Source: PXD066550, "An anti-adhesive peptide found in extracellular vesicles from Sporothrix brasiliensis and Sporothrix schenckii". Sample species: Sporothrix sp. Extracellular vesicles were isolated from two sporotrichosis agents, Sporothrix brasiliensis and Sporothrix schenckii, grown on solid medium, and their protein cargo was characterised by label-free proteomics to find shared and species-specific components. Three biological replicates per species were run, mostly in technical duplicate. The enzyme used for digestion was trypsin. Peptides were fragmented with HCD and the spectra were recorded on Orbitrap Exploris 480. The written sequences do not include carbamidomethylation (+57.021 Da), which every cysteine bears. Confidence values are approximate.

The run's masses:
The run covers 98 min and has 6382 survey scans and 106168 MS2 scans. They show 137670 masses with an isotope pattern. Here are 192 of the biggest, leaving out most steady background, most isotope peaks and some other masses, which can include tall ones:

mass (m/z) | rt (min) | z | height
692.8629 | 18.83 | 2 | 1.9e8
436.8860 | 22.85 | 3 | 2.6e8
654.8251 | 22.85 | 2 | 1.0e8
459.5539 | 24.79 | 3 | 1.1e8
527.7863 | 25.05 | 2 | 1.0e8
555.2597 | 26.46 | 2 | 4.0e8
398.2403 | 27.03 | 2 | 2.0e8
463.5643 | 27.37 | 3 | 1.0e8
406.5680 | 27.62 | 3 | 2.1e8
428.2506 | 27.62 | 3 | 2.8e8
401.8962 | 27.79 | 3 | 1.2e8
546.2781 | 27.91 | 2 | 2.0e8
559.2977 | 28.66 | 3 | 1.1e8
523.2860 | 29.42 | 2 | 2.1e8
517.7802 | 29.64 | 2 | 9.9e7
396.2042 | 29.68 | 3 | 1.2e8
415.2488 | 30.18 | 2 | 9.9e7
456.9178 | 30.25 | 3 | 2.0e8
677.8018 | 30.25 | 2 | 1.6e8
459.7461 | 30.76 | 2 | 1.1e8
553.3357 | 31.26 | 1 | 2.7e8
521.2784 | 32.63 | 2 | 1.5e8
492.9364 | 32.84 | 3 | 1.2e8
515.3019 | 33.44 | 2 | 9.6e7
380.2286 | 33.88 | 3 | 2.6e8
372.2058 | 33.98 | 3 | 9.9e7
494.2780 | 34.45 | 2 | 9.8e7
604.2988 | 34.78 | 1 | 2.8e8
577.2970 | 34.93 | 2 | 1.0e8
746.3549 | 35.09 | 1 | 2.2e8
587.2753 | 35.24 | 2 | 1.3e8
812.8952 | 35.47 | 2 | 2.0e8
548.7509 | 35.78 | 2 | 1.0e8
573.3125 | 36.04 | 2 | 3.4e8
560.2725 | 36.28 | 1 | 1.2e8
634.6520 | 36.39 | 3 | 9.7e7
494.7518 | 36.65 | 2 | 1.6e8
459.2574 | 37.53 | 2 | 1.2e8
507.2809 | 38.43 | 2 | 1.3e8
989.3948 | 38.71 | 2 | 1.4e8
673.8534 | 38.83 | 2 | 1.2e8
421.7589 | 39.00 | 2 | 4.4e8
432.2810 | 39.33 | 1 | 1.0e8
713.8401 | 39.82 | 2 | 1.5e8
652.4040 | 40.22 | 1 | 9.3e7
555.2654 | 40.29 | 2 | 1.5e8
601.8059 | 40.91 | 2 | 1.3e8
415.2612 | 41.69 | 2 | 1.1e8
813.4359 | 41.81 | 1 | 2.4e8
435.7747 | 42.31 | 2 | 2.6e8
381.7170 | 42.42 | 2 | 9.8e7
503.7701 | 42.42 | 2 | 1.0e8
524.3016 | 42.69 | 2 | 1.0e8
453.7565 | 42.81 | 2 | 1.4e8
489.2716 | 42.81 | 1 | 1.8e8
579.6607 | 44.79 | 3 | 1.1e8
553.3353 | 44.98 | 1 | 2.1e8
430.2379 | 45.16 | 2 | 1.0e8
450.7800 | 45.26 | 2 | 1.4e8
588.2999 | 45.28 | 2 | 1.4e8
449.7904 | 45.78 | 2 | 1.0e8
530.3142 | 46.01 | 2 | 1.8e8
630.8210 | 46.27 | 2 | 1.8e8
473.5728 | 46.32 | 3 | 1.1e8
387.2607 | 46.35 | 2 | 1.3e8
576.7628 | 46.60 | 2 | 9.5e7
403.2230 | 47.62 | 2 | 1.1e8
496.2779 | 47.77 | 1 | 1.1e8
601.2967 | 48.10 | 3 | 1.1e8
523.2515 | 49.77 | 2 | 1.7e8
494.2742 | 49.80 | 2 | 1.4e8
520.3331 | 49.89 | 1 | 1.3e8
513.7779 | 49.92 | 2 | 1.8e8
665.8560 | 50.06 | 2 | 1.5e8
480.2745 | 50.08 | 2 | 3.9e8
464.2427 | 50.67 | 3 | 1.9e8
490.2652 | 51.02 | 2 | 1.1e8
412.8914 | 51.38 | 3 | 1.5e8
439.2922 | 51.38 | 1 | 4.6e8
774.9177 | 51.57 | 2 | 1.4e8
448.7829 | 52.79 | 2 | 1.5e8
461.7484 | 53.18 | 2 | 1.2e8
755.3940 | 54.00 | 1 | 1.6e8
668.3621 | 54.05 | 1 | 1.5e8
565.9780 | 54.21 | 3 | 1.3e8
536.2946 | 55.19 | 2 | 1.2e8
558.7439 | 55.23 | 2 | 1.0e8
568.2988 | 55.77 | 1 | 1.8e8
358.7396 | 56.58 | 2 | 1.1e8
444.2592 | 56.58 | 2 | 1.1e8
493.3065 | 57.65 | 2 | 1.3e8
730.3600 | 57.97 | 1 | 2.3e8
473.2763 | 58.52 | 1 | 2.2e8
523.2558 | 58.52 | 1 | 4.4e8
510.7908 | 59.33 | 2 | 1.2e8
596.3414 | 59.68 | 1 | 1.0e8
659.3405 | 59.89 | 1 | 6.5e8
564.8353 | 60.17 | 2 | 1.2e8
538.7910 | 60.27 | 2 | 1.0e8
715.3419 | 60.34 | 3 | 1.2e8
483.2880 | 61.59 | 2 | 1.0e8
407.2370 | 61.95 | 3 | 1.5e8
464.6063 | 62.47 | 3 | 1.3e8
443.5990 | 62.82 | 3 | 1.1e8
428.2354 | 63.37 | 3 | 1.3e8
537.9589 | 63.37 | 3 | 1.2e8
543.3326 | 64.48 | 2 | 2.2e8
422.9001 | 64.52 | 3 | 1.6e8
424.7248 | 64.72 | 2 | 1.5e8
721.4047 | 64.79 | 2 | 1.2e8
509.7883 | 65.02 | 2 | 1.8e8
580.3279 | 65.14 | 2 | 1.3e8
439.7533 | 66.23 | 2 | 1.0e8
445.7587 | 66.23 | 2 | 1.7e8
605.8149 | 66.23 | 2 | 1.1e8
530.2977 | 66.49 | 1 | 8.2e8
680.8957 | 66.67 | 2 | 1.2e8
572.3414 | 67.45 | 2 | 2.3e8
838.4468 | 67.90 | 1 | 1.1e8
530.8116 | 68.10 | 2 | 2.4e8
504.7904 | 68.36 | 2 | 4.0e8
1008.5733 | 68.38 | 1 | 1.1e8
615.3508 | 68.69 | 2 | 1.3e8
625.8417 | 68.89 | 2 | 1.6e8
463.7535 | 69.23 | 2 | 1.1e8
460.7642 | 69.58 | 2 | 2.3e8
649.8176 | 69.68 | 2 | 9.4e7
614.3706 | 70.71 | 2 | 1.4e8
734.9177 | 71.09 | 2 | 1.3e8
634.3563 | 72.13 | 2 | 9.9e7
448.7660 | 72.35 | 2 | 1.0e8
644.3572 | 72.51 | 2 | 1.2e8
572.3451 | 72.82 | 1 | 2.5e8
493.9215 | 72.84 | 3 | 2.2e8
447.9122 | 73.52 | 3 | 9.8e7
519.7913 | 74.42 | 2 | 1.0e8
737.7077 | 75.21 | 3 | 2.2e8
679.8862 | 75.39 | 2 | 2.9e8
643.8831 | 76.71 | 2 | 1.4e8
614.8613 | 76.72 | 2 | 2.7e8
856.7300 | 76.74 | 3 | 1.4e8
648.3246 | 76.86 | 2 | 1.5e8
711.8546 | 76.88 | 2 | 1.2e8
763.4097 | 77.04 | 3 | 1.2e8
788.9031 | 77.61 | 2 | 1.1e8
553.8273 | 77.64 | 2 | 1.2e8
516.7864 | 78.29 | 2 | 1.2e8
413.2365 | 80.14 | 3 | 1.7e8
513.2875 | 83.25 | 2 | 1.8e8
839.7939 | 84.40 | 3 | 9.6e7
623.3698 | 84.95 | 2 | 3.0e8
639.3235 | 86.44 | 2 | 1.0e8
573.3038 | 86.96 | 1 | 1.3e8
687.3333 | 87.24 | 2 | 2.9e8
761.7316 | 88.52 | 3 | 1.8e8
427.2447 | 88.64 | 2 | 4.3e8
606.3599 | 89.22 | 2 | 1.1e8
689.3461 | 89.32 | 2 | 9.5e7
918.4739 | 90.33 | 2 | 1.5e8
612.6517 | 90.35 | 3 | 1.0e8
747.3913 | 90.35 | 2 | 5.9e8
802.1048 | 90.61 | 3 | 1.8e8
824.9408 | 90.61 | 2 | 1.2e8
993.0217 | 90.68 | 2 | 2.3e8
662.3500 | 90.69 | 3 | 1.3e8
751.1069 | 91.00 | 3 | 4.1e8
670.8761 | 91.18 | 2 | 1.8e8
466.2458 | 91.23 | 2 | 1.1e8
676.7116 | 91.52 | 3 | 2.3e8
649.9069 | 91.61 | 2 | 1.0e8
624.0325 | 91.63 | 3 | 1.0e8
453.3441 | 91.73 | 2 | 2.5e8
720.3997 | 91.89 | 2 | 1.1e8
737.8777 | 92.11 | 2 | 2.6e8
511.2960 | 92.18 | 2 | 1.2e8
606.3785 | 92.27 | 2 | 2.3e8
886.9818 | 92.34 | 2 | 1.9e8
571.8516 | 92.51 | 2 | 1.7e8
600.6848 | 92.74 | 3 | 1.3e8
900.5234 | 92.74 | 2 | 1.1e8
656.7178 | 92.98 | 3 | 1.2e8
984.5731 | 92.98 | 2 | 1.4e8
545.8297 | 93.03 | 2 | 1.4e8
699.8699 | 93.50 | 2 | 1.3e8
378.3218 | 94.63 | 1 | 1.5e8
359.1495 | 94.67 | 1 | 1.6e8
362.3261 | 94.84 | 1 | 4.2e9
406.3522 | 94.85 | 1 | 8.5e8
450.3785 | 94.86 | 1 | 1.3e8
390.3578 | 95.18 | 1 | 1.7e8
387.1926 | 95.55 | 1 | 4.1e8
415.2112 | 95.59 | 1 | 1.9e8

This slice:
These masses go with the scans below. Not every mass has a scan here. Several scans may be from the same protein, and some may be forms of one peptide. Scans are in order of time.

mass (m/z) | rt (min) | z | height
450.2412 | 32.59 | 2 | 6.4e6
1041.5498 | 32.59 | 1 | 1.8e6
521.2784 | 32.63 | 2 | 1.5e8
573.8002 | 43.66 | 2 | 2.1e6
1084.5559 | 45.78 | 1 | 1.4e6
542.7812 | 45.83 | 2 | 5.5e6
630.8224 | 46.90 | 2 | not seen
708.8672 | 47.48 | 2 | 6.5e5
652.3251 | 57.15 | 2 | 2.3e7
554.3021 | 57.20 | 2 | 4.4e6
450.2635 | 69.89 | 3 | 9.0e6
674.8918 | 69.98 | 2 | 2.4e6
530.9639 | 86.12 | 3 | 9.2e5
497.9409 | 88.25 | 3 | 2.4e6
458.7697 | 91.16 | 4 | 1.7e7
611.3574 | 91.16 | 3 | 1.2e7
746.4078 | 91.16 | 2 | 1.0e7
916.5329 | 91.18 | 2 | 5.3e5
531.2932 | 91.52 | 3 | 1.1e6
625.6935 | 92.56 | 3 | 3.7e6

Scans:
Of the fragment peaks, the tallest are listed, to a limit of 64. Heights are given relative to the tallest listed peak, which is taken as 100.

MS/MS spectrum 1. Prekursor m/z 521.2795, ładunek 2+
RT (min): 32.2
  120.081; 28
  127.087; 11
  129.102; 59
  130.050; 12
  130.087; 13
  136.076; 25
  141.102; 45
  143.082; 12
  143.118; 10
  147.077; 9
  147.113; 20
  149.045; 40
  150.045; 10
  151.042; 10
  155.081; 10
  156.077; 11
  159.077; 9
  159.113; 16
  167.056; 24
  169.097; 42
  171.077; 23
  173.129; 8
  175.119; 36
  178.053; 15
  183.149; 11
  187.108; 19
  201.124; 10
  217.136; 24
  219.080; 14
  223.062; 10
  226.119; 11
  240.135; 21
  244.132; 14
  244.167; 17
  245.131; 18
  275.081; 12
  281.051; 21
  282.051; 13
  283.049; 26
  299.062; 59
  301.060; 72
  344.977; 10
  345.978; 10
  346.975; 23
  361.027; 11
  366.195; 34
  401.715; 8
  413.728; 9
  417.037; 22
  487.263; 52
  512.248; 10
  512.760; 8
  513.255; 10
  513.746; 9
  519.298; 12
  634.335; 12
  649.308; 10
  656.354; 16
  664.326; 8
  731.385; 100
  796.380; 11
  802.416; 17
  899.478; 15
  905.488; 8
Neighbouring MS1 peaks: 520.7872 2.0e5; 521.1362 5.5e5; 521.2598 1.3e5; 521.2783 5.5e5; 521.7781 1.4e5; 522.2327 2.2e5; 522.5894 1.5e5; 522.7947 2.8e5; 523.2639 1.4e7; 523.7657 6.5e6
Annotation: 175.119: y1; 487.263: y4; 634.335: y5; 731.385: y6; 366.195: y6^2; 802.416: y7; 401.715: y7^2; 899.478: y8; 143.082: b2; 240.135: b3; 512.760: precursor-17^2; 120.081: imm F
Best hit: AAPAPFPQSR
P(correct): 0.99
Also possible: none

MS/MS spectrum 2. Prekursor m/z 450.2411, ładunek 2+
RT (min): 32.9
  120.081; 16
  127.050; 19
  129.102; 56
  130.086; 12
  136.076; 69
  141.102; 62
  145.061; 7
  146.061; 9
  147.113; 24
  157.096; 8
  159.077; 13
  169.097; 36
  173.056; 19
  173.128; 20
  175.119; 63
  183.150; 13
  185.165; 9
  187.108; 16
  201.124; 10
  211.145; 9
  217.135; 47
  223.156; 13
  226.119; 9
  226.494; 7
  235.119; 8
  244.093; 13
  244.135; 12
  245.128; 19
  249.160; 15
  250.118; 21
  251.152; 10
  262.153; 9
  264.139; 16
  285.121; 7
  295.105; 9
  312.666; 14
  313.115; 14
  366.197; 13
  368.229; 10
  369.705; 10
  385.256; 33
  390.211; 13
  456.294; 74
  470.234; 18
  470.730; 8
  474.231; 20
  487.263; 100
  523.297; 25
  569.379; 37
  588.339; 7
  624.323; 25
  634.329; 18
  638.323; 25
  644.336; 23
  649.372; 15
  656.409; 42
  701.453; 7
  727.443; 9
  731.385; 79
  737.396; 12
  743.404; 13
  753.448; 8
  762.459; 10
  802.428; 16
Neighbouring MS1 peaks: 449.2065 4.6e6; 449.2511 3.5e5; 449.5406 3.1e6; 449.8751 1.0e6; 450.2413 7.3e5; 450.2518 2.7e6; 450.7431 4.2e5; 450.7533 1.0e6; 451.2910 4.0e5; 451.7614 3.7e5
Against scan 1, this peptide measures about 142.08 Da lighter. Recurring here: scan 1's y1, y4, y5, y6, y6^2 and y7.
Annotation: 175.119: y1; 262.153: y2; 390.211: y3; 487.263: y4; 244.135: y4^2; 634.329: y5; 731.385: y6; 366.197: y6^2; 802.428: y7; 169.097: b2; 638.323: b6; 245.128: y2-17; 470.234: y4-17; 141.102: a2; 120.081: imm F
Best hit: PAPFPQSR
P(correct): 0.99
Also possible: none

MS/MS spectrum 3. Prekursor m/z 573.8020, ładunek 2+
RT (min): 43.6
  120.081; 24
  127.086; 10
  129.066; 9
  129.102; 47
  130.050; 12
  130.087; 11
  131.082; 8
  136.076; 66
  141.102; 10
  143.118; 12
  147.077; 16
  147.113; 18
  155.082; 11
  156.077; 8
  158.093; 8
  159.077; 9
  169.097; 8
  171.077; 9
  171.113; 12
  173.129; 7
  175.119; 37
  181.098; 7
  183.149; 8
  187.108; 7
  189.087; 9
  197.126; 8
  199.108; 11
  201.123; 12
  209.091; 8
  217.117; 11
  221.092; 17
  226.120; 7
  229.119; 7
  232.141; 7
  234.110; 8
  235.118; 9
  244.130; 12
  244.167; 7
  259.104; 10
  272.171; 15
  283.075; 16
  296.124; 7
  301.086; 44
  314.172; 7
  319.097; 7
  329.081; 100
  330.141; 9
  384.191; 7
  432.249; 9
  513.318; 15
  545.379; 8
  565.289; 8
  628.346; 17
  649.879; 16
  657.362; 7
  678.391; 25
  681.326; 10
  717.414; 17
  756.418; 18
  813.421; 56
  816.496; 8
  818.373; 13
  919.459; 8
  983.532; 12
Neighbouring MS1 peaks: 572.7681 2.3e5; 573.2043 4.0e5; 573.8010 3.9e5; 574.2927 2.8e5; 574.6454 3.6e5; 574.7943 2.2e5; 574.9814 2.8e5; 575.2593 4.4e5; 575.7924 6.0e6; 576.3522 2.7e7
Annotation: 175.119: y1; 272.171: y2; 513.318: y4; 628.346: y5; 813.421: y7; 983.532: y9; 221.092: b2; 158.093: y1-17; 565.289: precursor-17^2; 136.076: imm Y
Best hit: YGIGQDIQPR
P(correct): 0.99
Also possible: none

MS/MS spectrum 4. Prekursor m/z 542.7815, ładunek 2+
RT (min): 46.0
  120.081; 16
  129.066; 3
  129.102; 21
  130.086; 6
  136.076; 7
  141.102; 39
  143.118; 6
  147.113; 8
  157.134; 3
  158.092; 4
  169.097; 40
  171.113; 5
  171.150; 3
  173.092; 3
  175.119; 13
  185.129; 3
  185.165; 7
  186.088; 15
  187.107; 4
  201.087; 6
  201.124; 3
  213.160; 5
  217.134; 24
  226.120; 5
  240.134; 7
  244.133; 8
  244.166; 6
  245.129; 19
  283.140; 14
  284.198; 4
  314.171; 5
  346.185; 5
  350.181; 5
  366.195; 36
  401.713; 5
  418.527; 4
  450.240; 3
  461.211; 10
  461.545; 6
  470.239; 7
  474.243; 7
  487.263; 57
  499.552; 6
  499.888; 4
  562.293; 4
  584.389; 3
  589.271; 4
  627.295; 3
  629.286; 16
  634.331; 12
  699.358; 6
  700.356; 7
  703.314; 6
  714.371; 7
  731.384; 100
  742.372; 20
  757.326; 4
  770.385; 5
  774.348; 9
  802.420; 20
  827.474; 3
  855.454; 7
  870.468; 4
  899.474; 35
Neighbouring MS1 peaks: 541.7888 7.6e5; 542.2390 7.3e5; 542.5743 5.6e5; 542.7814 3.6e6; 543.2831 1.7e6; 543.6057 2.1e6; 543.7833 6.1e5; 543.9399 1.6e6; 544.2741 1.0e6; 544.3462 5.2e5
Compared with scan 1, this peptide measures about 43.00 Da heavier. Recurring here: that scan's y1, y4, y5, y6, y6^2, y7, y7^2 and y8. Shifted by that mass: scan 1's b2 to 186.088, b3 to 283.140.
Annotation: 175.119: y1; 487.263: y4; 634.331: y5; 731.384: y6; 366.195: y6^2; 802.420: y7; 401.713: y7^2; 899.474: y8; 450.240: y8^2; 186.088: b2; 283.140: b3; 470.239: y4-17; 158.092: a2; 141.102: int AP-28; 169.097: int AP; 217.134: int PF-28; 226.120: int PQ; 240.134: int APA; 245.129: int PF; 120.081: imm F
Best hit: [+43.0058]-AAPAPFPQSR
P(correct): 0.85
Also possible: none

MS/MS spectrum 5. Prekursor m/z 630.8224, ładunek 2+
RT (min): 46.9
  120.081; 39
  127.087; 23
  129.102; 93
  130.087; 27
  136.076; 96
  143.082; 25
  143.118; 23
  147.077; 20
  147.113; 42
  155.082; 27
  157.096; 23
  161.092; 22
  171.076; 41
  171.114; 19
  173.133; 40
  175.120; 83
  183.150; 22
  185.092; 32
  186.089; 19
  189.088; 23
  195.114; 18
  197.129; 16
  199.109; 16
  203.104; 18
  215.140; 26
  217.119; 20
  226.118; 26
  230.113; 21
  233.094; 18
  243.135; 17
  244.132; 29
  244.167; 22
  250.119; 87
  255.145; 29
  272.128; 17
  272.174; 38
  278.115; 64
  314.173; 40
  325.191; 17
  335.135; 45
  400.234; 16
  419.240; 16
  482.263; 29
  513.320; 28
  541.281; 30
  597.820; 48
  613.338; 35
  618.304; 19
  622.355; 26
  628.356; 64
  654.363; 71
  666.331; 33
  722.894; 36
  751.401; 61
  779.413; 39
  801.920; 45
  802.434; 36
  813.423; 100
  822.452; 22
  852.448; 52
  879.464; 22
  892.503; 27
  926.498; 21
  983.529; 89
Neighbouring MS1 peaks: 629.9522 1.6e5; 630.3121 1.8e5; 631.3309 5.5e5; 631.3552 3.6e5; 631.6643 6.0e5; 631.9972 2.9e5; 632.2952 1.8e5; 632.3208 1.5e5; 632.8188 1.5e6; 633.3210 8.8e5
Relative to scan 3, the neutral mass is about 114.04 Da heavier. Recurring here: scan 3's y1, y2, y4, y7 and y9. Moved by the same mass: that scan's b2 to 335.135 (b3 here).
Annotation: 175.120: y1; 272.174: y2; 400.234: y3; 513.320: y4; 813.423: y7; 926.498: y8; 983.529: y9; 278.115: b2; 335.135: b3; 255.145: y2-17; 250.119: a2; 136.076: imm Y
Best hit: NYGIGQDIQPR
P(correct): 0.99
Also possible: none

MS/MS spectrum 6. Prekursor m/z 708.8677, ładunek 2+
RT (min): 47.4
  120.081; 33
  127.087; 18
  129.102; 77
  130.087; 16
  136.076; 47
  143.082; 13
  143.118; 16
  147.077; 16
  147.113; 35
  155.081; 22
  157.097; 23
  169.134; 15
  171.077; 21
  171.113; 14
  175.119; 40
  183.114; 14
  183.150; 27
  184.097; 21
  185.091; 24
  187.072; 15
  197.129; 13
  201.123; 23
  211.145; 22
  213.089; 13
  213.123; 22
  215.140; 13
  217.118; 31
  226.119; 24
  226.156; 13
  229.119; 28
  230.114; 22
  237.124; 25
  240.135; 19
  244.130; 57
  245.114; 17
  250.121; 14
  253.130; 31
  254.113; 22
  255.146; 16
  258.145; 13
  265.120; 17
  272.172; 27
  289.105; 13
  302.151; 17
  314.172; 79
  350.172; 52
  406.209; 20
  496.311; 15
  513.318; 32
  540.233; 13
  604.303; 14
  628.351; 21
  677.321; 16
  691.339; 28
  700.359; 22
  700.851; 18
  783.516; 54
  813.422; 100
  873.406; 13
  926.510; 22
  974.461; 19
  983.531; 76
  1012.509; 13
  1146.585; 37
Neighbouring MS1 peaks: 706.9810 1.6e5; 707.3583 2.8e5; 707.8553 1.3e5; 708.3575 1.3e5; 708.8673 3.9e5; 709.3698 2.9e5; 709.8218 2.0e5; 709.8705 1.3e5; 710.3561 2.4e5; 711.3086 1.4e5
Against scan 5, the neutral mass is about 156.09 Da heavier. Recurring here: scan 5's y1, y2, y4, y7, y8 and y9.
Annotation: 175.119: y1; 272.172: y2; 513.318: y4; 628.351: y5; 813.422: y7; 926.510: y8; 983.531: y9; 1146.585: y10; 255.146: y2-17; 700.359: precursor-17^2; 136.076: imm Y
Best hit: RNYGIGQDIQPR
P(correct): 0.90
Also possible: none

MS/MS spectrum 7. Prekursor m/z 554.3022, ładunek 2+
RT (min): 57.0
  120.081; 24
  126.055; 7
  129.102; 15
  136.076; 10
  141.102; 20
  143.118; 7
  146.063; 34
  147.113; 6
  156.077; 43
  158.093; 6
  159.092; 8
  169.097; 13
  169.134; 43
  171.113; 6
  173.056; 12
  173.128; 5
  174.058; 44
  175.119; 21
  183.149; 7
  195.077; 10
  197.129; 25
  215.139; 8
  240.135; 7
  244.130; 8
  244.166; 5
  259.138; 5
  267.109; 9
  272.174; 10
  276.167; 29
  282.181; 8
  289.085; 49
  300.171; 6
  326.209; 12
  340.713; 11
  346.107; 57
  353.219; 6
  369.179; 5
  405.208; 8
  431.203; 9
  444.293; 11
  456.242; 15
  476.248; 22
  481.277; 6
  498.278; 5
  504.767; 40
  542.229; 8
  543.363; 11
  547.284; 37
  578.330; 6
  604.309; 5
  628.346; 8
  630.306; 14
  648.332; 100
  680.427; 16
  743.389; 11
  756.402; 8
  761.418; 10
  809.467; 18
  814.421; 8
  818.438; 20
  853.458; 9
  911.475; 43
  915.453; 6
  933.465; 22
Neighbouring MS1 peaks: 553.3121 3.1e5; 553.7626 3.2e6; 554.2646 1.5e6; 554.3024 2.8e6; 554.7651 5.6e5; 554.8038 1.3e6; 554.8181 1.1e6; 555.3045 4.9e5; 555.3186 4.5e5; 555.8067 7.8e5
Annotation: 156.077: y1; 431.203: y3; 630.306: y5; 743.389: y6; 814.421: y7; 911.475: y8; 456.242: y8^2; 504.767: y9^2; 197.129: b2; 267.109: y2-17; 169.134: a2; 282.181: int PAL; 353.219: int PALA; 481.277: int PALAQ; 578.330: int PPALAQ; 628.346: int PALAQF; 120.081: imm F
Best hit: VPPALAQFQH
P(correct): 0.99
Also possible: none

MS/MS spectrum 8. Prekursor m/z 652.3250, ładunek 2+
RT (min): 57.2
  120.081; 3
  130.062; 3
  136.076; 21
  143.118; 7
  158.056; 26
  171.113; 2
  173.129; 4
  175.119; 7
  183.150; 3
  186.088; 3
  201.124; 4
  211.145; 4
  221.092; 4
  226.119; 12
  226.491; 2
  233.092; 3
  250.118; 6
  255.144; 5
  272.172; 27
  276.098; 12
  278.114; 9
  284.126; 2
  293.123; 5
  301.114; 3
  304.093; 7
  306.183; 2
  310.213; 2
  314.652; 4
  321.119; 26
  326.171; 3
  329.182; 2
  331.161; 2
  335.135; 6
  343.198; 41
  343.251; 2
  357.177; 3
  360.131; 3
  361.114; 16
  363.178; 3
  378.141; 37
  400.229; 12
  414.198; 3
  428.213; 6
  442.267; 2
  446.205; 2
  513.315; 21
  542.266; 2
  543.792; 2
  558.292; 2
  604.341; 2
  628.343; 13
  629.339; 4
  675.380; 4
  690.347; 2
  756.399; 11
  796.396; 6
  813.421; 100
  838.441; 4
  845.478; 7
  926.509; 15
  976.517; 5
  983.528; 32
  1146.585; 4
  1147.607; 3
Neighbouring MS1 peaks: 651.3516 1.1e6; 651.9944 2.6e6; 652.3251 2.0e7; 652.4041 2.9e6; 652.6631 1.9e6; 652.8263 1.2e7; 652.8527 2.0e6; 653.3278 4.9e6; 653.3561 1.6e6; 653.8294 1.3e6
Against scan 5, this peptide measures about 43.01 Da heavier. Recurring here: scan 5's y1, y2, y3, y4, y7, y8 and y9. Moved by the same mass: that scan's b2 to 321.119, b3 to 378.141.
Annotation: 175.119: y1; 272.172: y2; 400.229: y3; 513.315: y4; 628.343: y5; 756.399: y6; 813.421: y7; 926.509: y8; 983.528: y9; 1146.585: y10; 158.056: b1; 321.119: b2; 378.141: b3; 255.144: y2-17; 796.396: y7-17; 304.093: b2-17; 360.131: b3-18; 361.114: b3-17; 130.062: a1; 293.123: a2; 143.118: int GI-28; 171.113: int GI; 186.088: int GQ; 221.092: int YG; 226.119: int QP; 301.114: int GQD; 357.177: int QDI; 414.198: int IGQD; 136.076: imm Y
Best hit: [+43.0058]-NYGIGQDIQPR
P(correct): 0.85
Also possible: none

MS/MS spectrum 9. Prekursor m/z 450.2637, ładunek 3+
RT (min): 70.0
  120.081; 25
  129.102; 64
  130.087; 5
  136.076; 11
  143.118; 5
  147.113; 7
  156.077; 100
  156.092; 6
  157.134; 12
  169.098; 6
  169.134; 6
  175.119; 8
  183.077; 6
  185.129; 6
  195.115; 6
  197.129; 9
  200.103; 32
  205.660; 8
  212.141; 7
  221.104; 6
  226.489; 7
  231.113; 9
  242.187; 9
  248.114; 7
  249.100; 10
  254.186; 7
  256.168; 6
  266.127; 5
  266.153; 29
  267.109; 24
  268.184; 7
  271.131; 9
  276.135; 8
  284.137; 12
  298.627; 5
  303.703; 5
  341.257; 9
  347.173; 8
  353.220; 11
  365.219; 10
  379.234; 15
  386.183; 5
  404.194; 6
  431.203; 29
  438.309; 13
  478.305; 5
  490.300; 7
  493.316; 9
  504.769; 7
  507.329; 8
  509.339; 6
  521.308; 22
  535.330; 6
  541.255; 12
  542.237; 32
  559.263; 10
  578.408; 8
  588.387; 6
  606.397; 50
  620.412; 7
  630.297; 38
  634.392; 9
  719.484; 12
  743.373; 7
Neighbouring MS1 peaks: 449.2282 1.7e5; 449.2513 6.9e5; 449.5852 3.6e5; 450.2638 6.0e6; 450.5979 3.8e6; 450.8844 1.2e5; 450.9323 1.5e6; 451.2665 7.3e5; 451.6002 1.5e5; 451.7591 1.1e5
Against scan 7, the neutral mass is about 241.18 Da heavier. The peaks in common include scan 7's y1, y3, y5 and y9^2. Moved by the same mass: that scan's b2 to 438.309 (b4 here).
Annotation: 156.077: y1; 284.137: y2; 431.203: y3; 559.263: y4; 630.297: y5; 504.769: y9^2; 242.187: b2; 341.257: b3; 438.309: b4; 268.184: b5^2; 606.397: b6; 303.703: b6^2; 719.484: b7; 266.127: y2-18; 267.109: y2-17; 541.255: y4-18; 542.237: y4-17; 588.387: b6-18; 157.134: int AL-28; 169.098: int PA; 169.134: int VP-28; 185.129: int AL; 195.115: int PP; 197.129: int VP; 200.103: int AQ; 256.168: int ALA; 266.153: int PPA; 276.135: int QF; 347.173: int AQF; 353.220: int PALA; 365.219: int VPPA; 379.234: int PPAL; 404.194: int QFQ; 120.081: imm F
Best hit: LKVPPALAQFQH
P(correct): 0.99
Also possible: none

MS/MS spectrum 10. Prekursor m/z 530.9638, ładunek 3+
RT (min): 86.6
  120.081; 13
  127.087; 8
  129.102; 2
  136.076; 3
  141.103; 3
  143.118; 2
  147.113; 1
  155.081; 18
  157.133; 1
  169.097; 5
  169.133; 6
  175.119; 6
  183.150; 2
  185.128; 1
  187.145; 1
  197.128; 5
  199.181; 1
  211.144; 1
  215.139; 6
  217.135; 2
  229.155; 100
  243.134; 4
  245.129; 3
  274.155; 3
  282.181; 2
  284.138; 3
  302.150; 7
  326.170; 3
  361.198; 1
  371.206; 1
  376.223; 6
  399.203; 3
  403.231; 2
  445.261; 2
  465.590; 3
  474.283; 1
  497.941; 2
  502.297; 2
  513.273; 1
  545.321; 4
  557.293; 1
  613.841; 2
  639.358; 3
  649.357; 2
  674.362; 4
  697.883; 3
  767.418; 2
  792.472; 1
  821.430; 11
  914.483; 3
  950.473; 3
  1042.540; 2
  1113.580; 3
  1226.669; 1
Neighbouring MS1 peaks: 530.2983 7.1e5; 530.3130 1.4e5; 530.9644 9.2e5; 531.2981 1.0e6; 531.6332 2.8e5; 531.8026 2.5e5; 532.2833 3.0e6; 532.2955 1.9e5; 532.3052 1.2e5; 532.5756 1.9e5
Against scan 7, this peptide measures about 483.28 Da heavier. Shared peaks include that scan's b2. Moved by the same mass, divided by the ion's charge: that scan's y1 to 639.358 (y5 here), y3 to 914.483 (y7 here), y5 to 1113.580 (y9 here), y6 to 1226.669 (y10 here), y8^2 to 697.883 (y12^2 here).
Annotation: 175.119: y1; 403.231: y3; 502.297: y4; 639.358: y5; 767.418: y6; 914.483: y7; 1042.540: y8; 1113.580: y9; 557.293: y9^2; 1226.669: y10; 613.841: y10^2; 649.357: y11^2; 697.883: y12^2; 465.590: y12^3; 497.941: y13^3; 197.128: b2; 169.133: a2; 282.181: int PAL; 120.081: imm F
Best hit: VPPALAQFQHVLDR
P(correct): 0.99
Also possible: none

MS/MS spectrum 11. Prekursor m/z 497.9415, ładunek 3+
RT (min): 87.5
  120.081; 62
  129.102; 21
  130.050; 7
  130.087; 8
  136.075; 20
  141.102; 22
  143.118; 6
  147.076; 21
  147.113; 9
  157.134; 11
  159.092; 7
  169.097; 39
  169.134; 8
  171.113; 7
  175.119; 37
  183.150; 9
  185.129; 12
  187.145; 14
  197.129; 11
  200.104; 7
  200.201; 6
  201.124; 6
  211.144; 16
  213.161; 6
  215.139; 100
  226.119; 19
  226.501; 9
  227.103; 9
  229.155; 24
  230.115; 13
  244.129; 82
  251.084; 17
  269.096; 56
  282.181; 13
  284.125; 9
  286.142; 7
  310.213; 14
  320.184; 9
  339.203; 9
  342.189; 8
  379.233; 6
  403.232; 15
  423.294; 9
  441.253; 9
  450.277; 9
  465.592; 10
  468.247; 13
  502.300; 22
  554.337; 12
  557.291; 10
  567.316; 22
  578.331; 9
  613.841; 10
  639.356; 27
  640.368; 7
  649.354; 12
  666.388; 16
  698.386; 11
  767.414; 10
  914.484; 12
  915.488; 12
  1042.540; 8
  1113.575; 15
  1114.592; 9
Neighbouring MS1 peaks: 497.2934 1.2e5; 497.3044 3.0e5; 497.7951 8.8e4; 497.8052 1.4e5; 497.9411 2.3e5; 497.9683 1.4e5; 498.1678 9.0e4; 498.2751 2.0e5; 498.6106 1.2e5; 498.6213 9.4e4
Against scan 10, this peptide measures about 99.07 Da lighter. Recurring here: that scan's y6, y7, y8, y9, y9^2, y10^2, y11^2 and y12^3.
Annotation: 175.119: y1; 403.232: y3; 502.300: y4; 639.356: y5; 320.184: y5^2; 767.414: y6; 914.484: y7; 1042.540: y8; 1113.575: y9; 557.291: y9^2; 613.841: y10^2; 649.354: y11^2; 465.592: y12^3; 379.233: b4; 450.277: b5; 578.331: b6; 282.181: int PAL; 120.081: imm F; 915.488: y7 isotope
Best hit: PPALAQFQHVLDR
P(correct): 0.99
Also possible: none

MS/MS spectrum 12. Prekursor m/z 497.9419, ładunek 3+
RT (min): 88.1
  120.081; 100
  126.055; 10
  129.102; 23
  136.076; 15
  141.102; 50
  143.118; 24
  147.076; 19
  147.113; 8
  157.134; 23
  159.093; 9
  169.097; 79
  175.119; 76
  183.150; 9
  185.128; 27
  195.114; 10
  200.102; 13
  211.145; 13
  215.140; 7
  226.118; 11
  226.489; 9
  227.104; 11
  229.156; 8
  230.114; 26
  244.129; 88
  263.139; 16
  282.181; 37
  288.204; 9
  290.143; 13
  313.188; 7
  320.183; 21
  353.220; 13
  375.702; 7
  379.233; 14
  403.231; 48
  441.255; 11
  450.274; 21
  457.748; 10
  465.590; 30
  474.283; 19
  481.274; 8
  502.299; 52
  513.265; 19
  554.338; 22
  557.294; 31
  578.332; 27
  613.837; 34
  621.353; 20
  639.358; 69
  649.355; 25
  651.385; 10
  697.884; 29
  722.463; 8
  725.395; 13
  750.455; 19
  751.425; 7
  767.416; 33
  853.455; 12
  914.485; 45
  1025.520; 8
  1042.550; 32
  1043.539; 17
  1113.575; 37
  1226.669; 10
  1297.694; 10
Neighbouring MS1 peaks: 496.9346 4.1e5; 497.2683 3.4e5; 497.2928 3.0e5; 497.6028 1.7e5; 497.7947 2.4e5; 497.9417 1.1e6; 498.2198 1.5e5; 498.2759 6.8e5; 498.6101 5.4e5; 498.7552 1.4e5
Same precursor as scan 11. Shared peaks include scan 11's y6, y7, y8, y9, y9^2, y10^2, y11^2 and y12^3.
Annotation: 175.119: y1; 290.143: y2; 403.231: y3; 502.299: y4; 639.358: y5; 320.183: y5^2; 767.416: y6; 914.485: y7; 457.748: y7^2; 1042.550: y8; 1113.575: y9; 557.294: y9^2; 1226.669: y10; 613.837: y10^2; 1297.694: y11; 649.355: y11^2; 697.884: y12^2; 465.590: y12^3; 195.114: b2; 379.233: b4; 450.274: b5; 578.332: b6; 725.395: b7; 853.455: b8; 621.353: y5-18; 375.702: y6-17^2; 1025.520: y8-17; 513.265: y8-17^2; 141.102: int PA-28; 157.134: int AL-28; 169.097: int PA; 185.128: int AL; 200.102: int AQ; 282.181: int PAL; 313.188: int LAQ; 353.220: int PALA; 481.274: int PALAQ; 120.081: imm F
Best hit: PPALAQFQHVLDR
P(correct): 0.99
Also possible: none

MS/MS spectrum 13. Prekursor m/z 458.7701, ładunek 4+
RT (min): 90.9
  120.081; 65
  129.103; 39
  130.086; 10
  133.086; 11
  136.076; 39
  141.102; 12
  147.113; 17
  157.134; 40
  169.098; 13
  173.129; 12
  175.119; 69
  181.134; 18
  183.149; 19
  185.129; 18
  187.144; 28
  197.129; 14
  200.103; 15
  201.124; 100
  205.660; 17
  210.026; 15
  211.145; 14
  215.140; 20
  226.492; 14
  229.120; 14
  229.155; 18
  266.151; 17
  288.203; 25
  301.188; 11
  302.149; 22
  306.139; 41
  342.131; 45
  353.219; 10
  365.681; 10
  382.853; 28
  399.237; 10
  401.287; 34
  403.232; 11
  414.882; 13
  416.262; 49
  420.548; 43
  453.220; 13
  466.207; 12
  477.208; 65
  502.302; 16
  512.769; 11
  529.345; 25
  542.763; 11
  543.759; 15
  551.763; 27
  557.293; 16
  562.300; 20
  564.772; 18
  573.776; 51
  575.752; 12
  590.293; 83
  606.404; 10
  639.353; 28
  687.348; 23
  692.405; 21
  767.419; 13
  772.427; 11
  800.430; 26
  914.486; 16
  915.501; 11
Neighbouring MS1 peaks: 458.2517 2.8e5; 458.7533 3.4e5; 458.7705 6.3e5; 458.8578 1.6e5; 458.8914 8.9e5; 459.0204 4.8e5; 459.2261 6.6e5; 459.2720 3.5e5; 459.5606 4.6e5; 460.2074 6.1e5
Against scan 10, the neutral mass is about 241.18 Da heavier. Shared peaks include that scan's y1, y3, y4, y5, y6, y7 and y9^2.
Annotation: 175.119: y1; 403.232: y3; 502.302: y4; 639.353: y5; 767.419: y6; 914.486: y7; 557.293: y9^2; 606.404: b6; 512.769: y8-18^2; 211.145: b4-17^2; 120.081: imm F
Best hit: LKVPPALAQFQHVLDR
P(correct): 0.99
Also possible: none

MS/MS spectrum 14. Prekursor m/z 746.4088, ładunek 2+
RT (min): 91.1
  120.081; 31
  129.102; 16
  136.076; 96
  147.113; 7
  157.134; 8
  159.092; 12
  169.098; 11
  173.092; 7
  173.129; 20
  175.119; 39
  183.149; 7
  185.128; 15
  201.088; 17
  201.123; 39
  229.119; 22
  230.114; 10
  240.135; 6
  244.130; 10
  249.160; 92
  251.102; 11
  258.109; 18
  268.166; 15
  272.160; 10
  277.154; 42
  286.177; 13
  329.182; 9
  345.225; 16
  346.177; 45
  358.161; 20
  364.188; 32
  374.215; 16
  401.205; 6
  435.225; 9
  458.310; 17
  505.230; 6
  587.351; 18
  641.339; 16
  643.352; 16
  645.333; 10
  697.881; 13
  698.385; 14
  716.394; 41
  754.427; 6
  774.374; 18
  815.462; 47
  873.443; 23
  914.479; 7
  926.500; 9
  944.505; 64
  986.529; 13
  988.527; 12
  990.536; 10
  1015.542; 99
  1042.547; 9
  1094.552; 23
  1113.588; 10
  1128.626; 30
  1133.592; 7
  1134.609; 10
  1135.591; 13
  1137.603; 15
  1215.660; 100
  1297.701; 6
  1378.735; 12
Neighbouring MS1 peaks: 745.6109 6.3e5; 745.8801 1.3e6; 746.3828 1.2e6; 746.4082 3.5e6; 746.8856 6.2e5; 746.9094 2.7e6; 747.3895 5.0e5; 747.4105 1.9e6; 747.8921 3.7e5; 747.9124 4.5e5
The same neutral mass as scan 11, in a different charge state, but 4 min later. Recurring here: that scan's y1, y7, y8 and y9.
Annotation: 175.119: y1; 914.479: y7; 1042.547: y8; 1113.588: y9; 1297.701: y11; 697.881: y12^2; 120.081: imm F; 698.385: y12^2 isotope
Best hit: PPALAQFQHVLDR
P(correct): 0.65
Also possible: LATDFAAESGVVIAK (confidence 0.05)
The fragments do not clearly separate these candidates.

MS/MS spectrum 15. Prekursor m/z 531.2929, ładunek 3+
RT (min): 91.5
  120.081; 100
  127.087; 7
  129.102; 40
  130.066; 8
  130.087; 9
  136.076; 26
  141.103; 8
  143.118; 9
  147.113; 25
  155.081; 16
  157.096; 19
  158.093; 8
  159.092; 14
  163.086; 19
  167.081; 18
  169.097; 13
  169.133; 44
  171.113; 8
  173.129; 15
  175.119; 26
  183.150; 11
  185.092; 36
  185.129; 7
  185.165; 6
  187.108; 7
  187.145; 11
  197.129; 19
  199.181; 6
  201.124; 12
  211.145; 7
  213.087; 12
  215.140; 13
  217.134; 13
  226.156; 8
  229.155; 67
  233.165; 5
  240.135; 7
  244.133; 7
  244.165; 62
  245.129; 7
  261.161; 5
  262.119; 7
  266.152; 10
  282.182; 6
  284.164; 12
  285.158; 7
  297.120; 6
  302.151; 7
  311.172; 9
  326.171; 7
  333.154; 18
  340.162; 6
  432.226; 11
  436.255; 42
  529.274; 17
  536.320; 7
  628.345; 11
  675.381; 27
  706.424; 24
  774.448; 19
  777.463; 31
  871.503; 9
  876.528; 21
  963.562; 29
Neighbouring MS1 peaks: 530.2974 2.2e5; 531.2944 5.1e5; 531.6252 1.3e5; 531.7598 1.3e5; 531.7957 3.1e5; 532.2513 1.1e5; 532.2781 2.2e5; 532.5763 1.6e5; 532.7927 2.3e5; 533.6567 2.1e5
Annotation: none made
Best hit: no confident match

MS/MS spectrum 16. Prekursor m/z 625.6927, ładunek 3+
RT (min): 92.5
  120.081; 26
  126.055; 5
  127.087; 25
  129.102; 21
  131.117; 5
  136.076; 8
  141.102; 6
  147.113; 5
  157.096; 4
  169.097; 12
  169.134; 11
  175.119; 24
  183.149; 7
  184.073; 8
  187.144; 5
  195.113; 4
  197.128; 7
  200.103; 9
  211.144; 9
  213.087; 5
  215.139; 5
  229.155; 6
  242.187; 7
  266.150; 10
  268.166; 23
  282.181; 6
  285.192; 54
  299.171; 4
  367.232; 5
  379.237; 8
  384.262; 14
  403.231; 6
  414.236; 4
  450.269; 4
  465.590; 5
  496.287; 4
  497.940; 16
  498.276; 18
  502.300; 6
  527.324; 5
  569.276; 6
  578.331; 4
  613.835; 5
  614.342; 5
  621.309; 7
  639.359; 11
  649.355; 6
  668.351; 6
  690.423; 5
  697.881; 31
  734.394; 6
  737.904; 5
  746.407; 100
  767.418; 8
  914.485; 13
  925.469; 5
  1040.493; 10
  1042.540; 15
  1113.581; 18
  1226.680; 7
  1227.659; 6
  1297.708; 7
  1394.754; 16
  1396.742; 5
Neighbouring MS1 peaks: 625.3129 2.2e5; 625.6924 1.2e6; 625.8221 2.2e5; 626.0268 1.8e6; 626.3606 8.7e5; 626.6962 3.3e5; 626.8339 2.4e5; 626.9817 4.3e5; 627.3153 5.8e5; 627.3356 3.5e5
Compared with scan 13, this peptide measures about 43.00 Da heavier. The peaks in common include that scan's y1, y3, y4, y5, y6 and y7.
Annotation: 175.119: y1; 403.231: y3; 502.300: y4; 639.359: y5; 767.418: y6; 914.485: y7; 1042.540: y8; 1113.581: y9; 613.835: y10^2; 1297.708: y11; 649.355: y11^2; 1394.754: y12; 697.881: y12^2; 746.407: y13^2; 497.940: y13^3; 157.096: b1; 285.192: b2; 384.262: b3; 268.166: b2-17; 367.232: b3-17; 129.102: a1; 141.102: int PA-28; 169.097: int PA; 169.134: int VP-28; 195.113: int PP; 197.128: int VP; 200.103: int AQ; 266.150: int PPA; 282.181: int PAL; 379.237: int PPAL; 450.269: int PPALA; 578.331: int PPALAQ; 120.081: imm F; 498.276: y13^3 isotope; 614.342: y10^2 isotope
Best hit: [+43.0058]-LKVPPALAQFQHVLDR
P(correct): 0.80
Also possible: LK[+43.0058]VPPALAQFQHVLDR (confidence 0.05)
Same sequence; the site is what is uncertain.

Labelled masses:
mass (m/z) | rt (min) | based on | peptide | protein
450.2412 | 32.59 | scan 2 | PAPFPQSR | rpl8
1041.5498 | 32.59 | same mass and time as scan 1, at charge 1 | AAPAPFPQSR | rpl8
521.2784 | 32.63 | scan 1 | AAPAPFPQSR | rpl8
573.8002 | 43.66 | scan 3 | YGIGQDIQPR | rpl8
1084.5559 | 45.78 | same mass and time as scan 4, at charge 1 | [+43.0058]-AAPAPFPQSR | rpl8
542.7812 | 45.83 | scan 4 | [+43.0058]-AAPAPFPQSR | rpl8
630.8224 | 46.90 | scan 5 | NYGIGQDIQPR | rpl8
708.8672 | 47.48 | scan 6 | RNYGIGQDIQPR | rpl8
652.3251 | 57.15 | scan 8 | [+43.0058]-NYGIGQDIQPR | rpl8
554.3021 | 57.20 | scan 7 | VPPALAQFQH | rpl8
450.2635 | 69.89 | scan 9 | LKVPPALAQFQH | rpl8
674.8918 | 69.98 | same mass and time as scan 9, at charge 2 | LKVPPALAQFQH | rpl8
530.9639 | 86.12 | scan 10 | VPPALAQFQHVLDR | rpl8
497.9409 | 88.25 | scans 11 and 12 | PPALAQFQHVLDR | rpl8
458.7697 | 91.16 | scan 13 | LKVPPALAQFQHVLDR | rpl8
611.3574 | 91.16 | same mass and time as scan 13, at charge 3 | LKVPPALAQFQHVLDR | rpl8
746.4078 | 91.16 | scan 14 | PPALAQFQHVLDR (uncertain) | rpl8, if the peptide is right
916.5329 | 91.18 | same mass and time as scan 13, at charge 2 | LKVPPALAQFQHVLDR | rpl8
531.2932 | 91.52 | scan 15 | no label | -
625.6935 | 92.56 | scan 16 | [+43.0058]-LKVPPALAQFQHVLDR (site uncertain) | rpl8

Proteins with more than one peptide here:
- Scans 1, 2, 3, 4, 5, 6, 7, 8, 9, 10, 11, 12, 13 and 16: 10 peptides of 60S ribosomal protein L8 (rpl8, A0ABP0BLZ0, Sporothrix eucalyptigena). These scans cover residues 10-19, 35-46 and 72-87 of its 262 residues. Scan 14 may belong here too.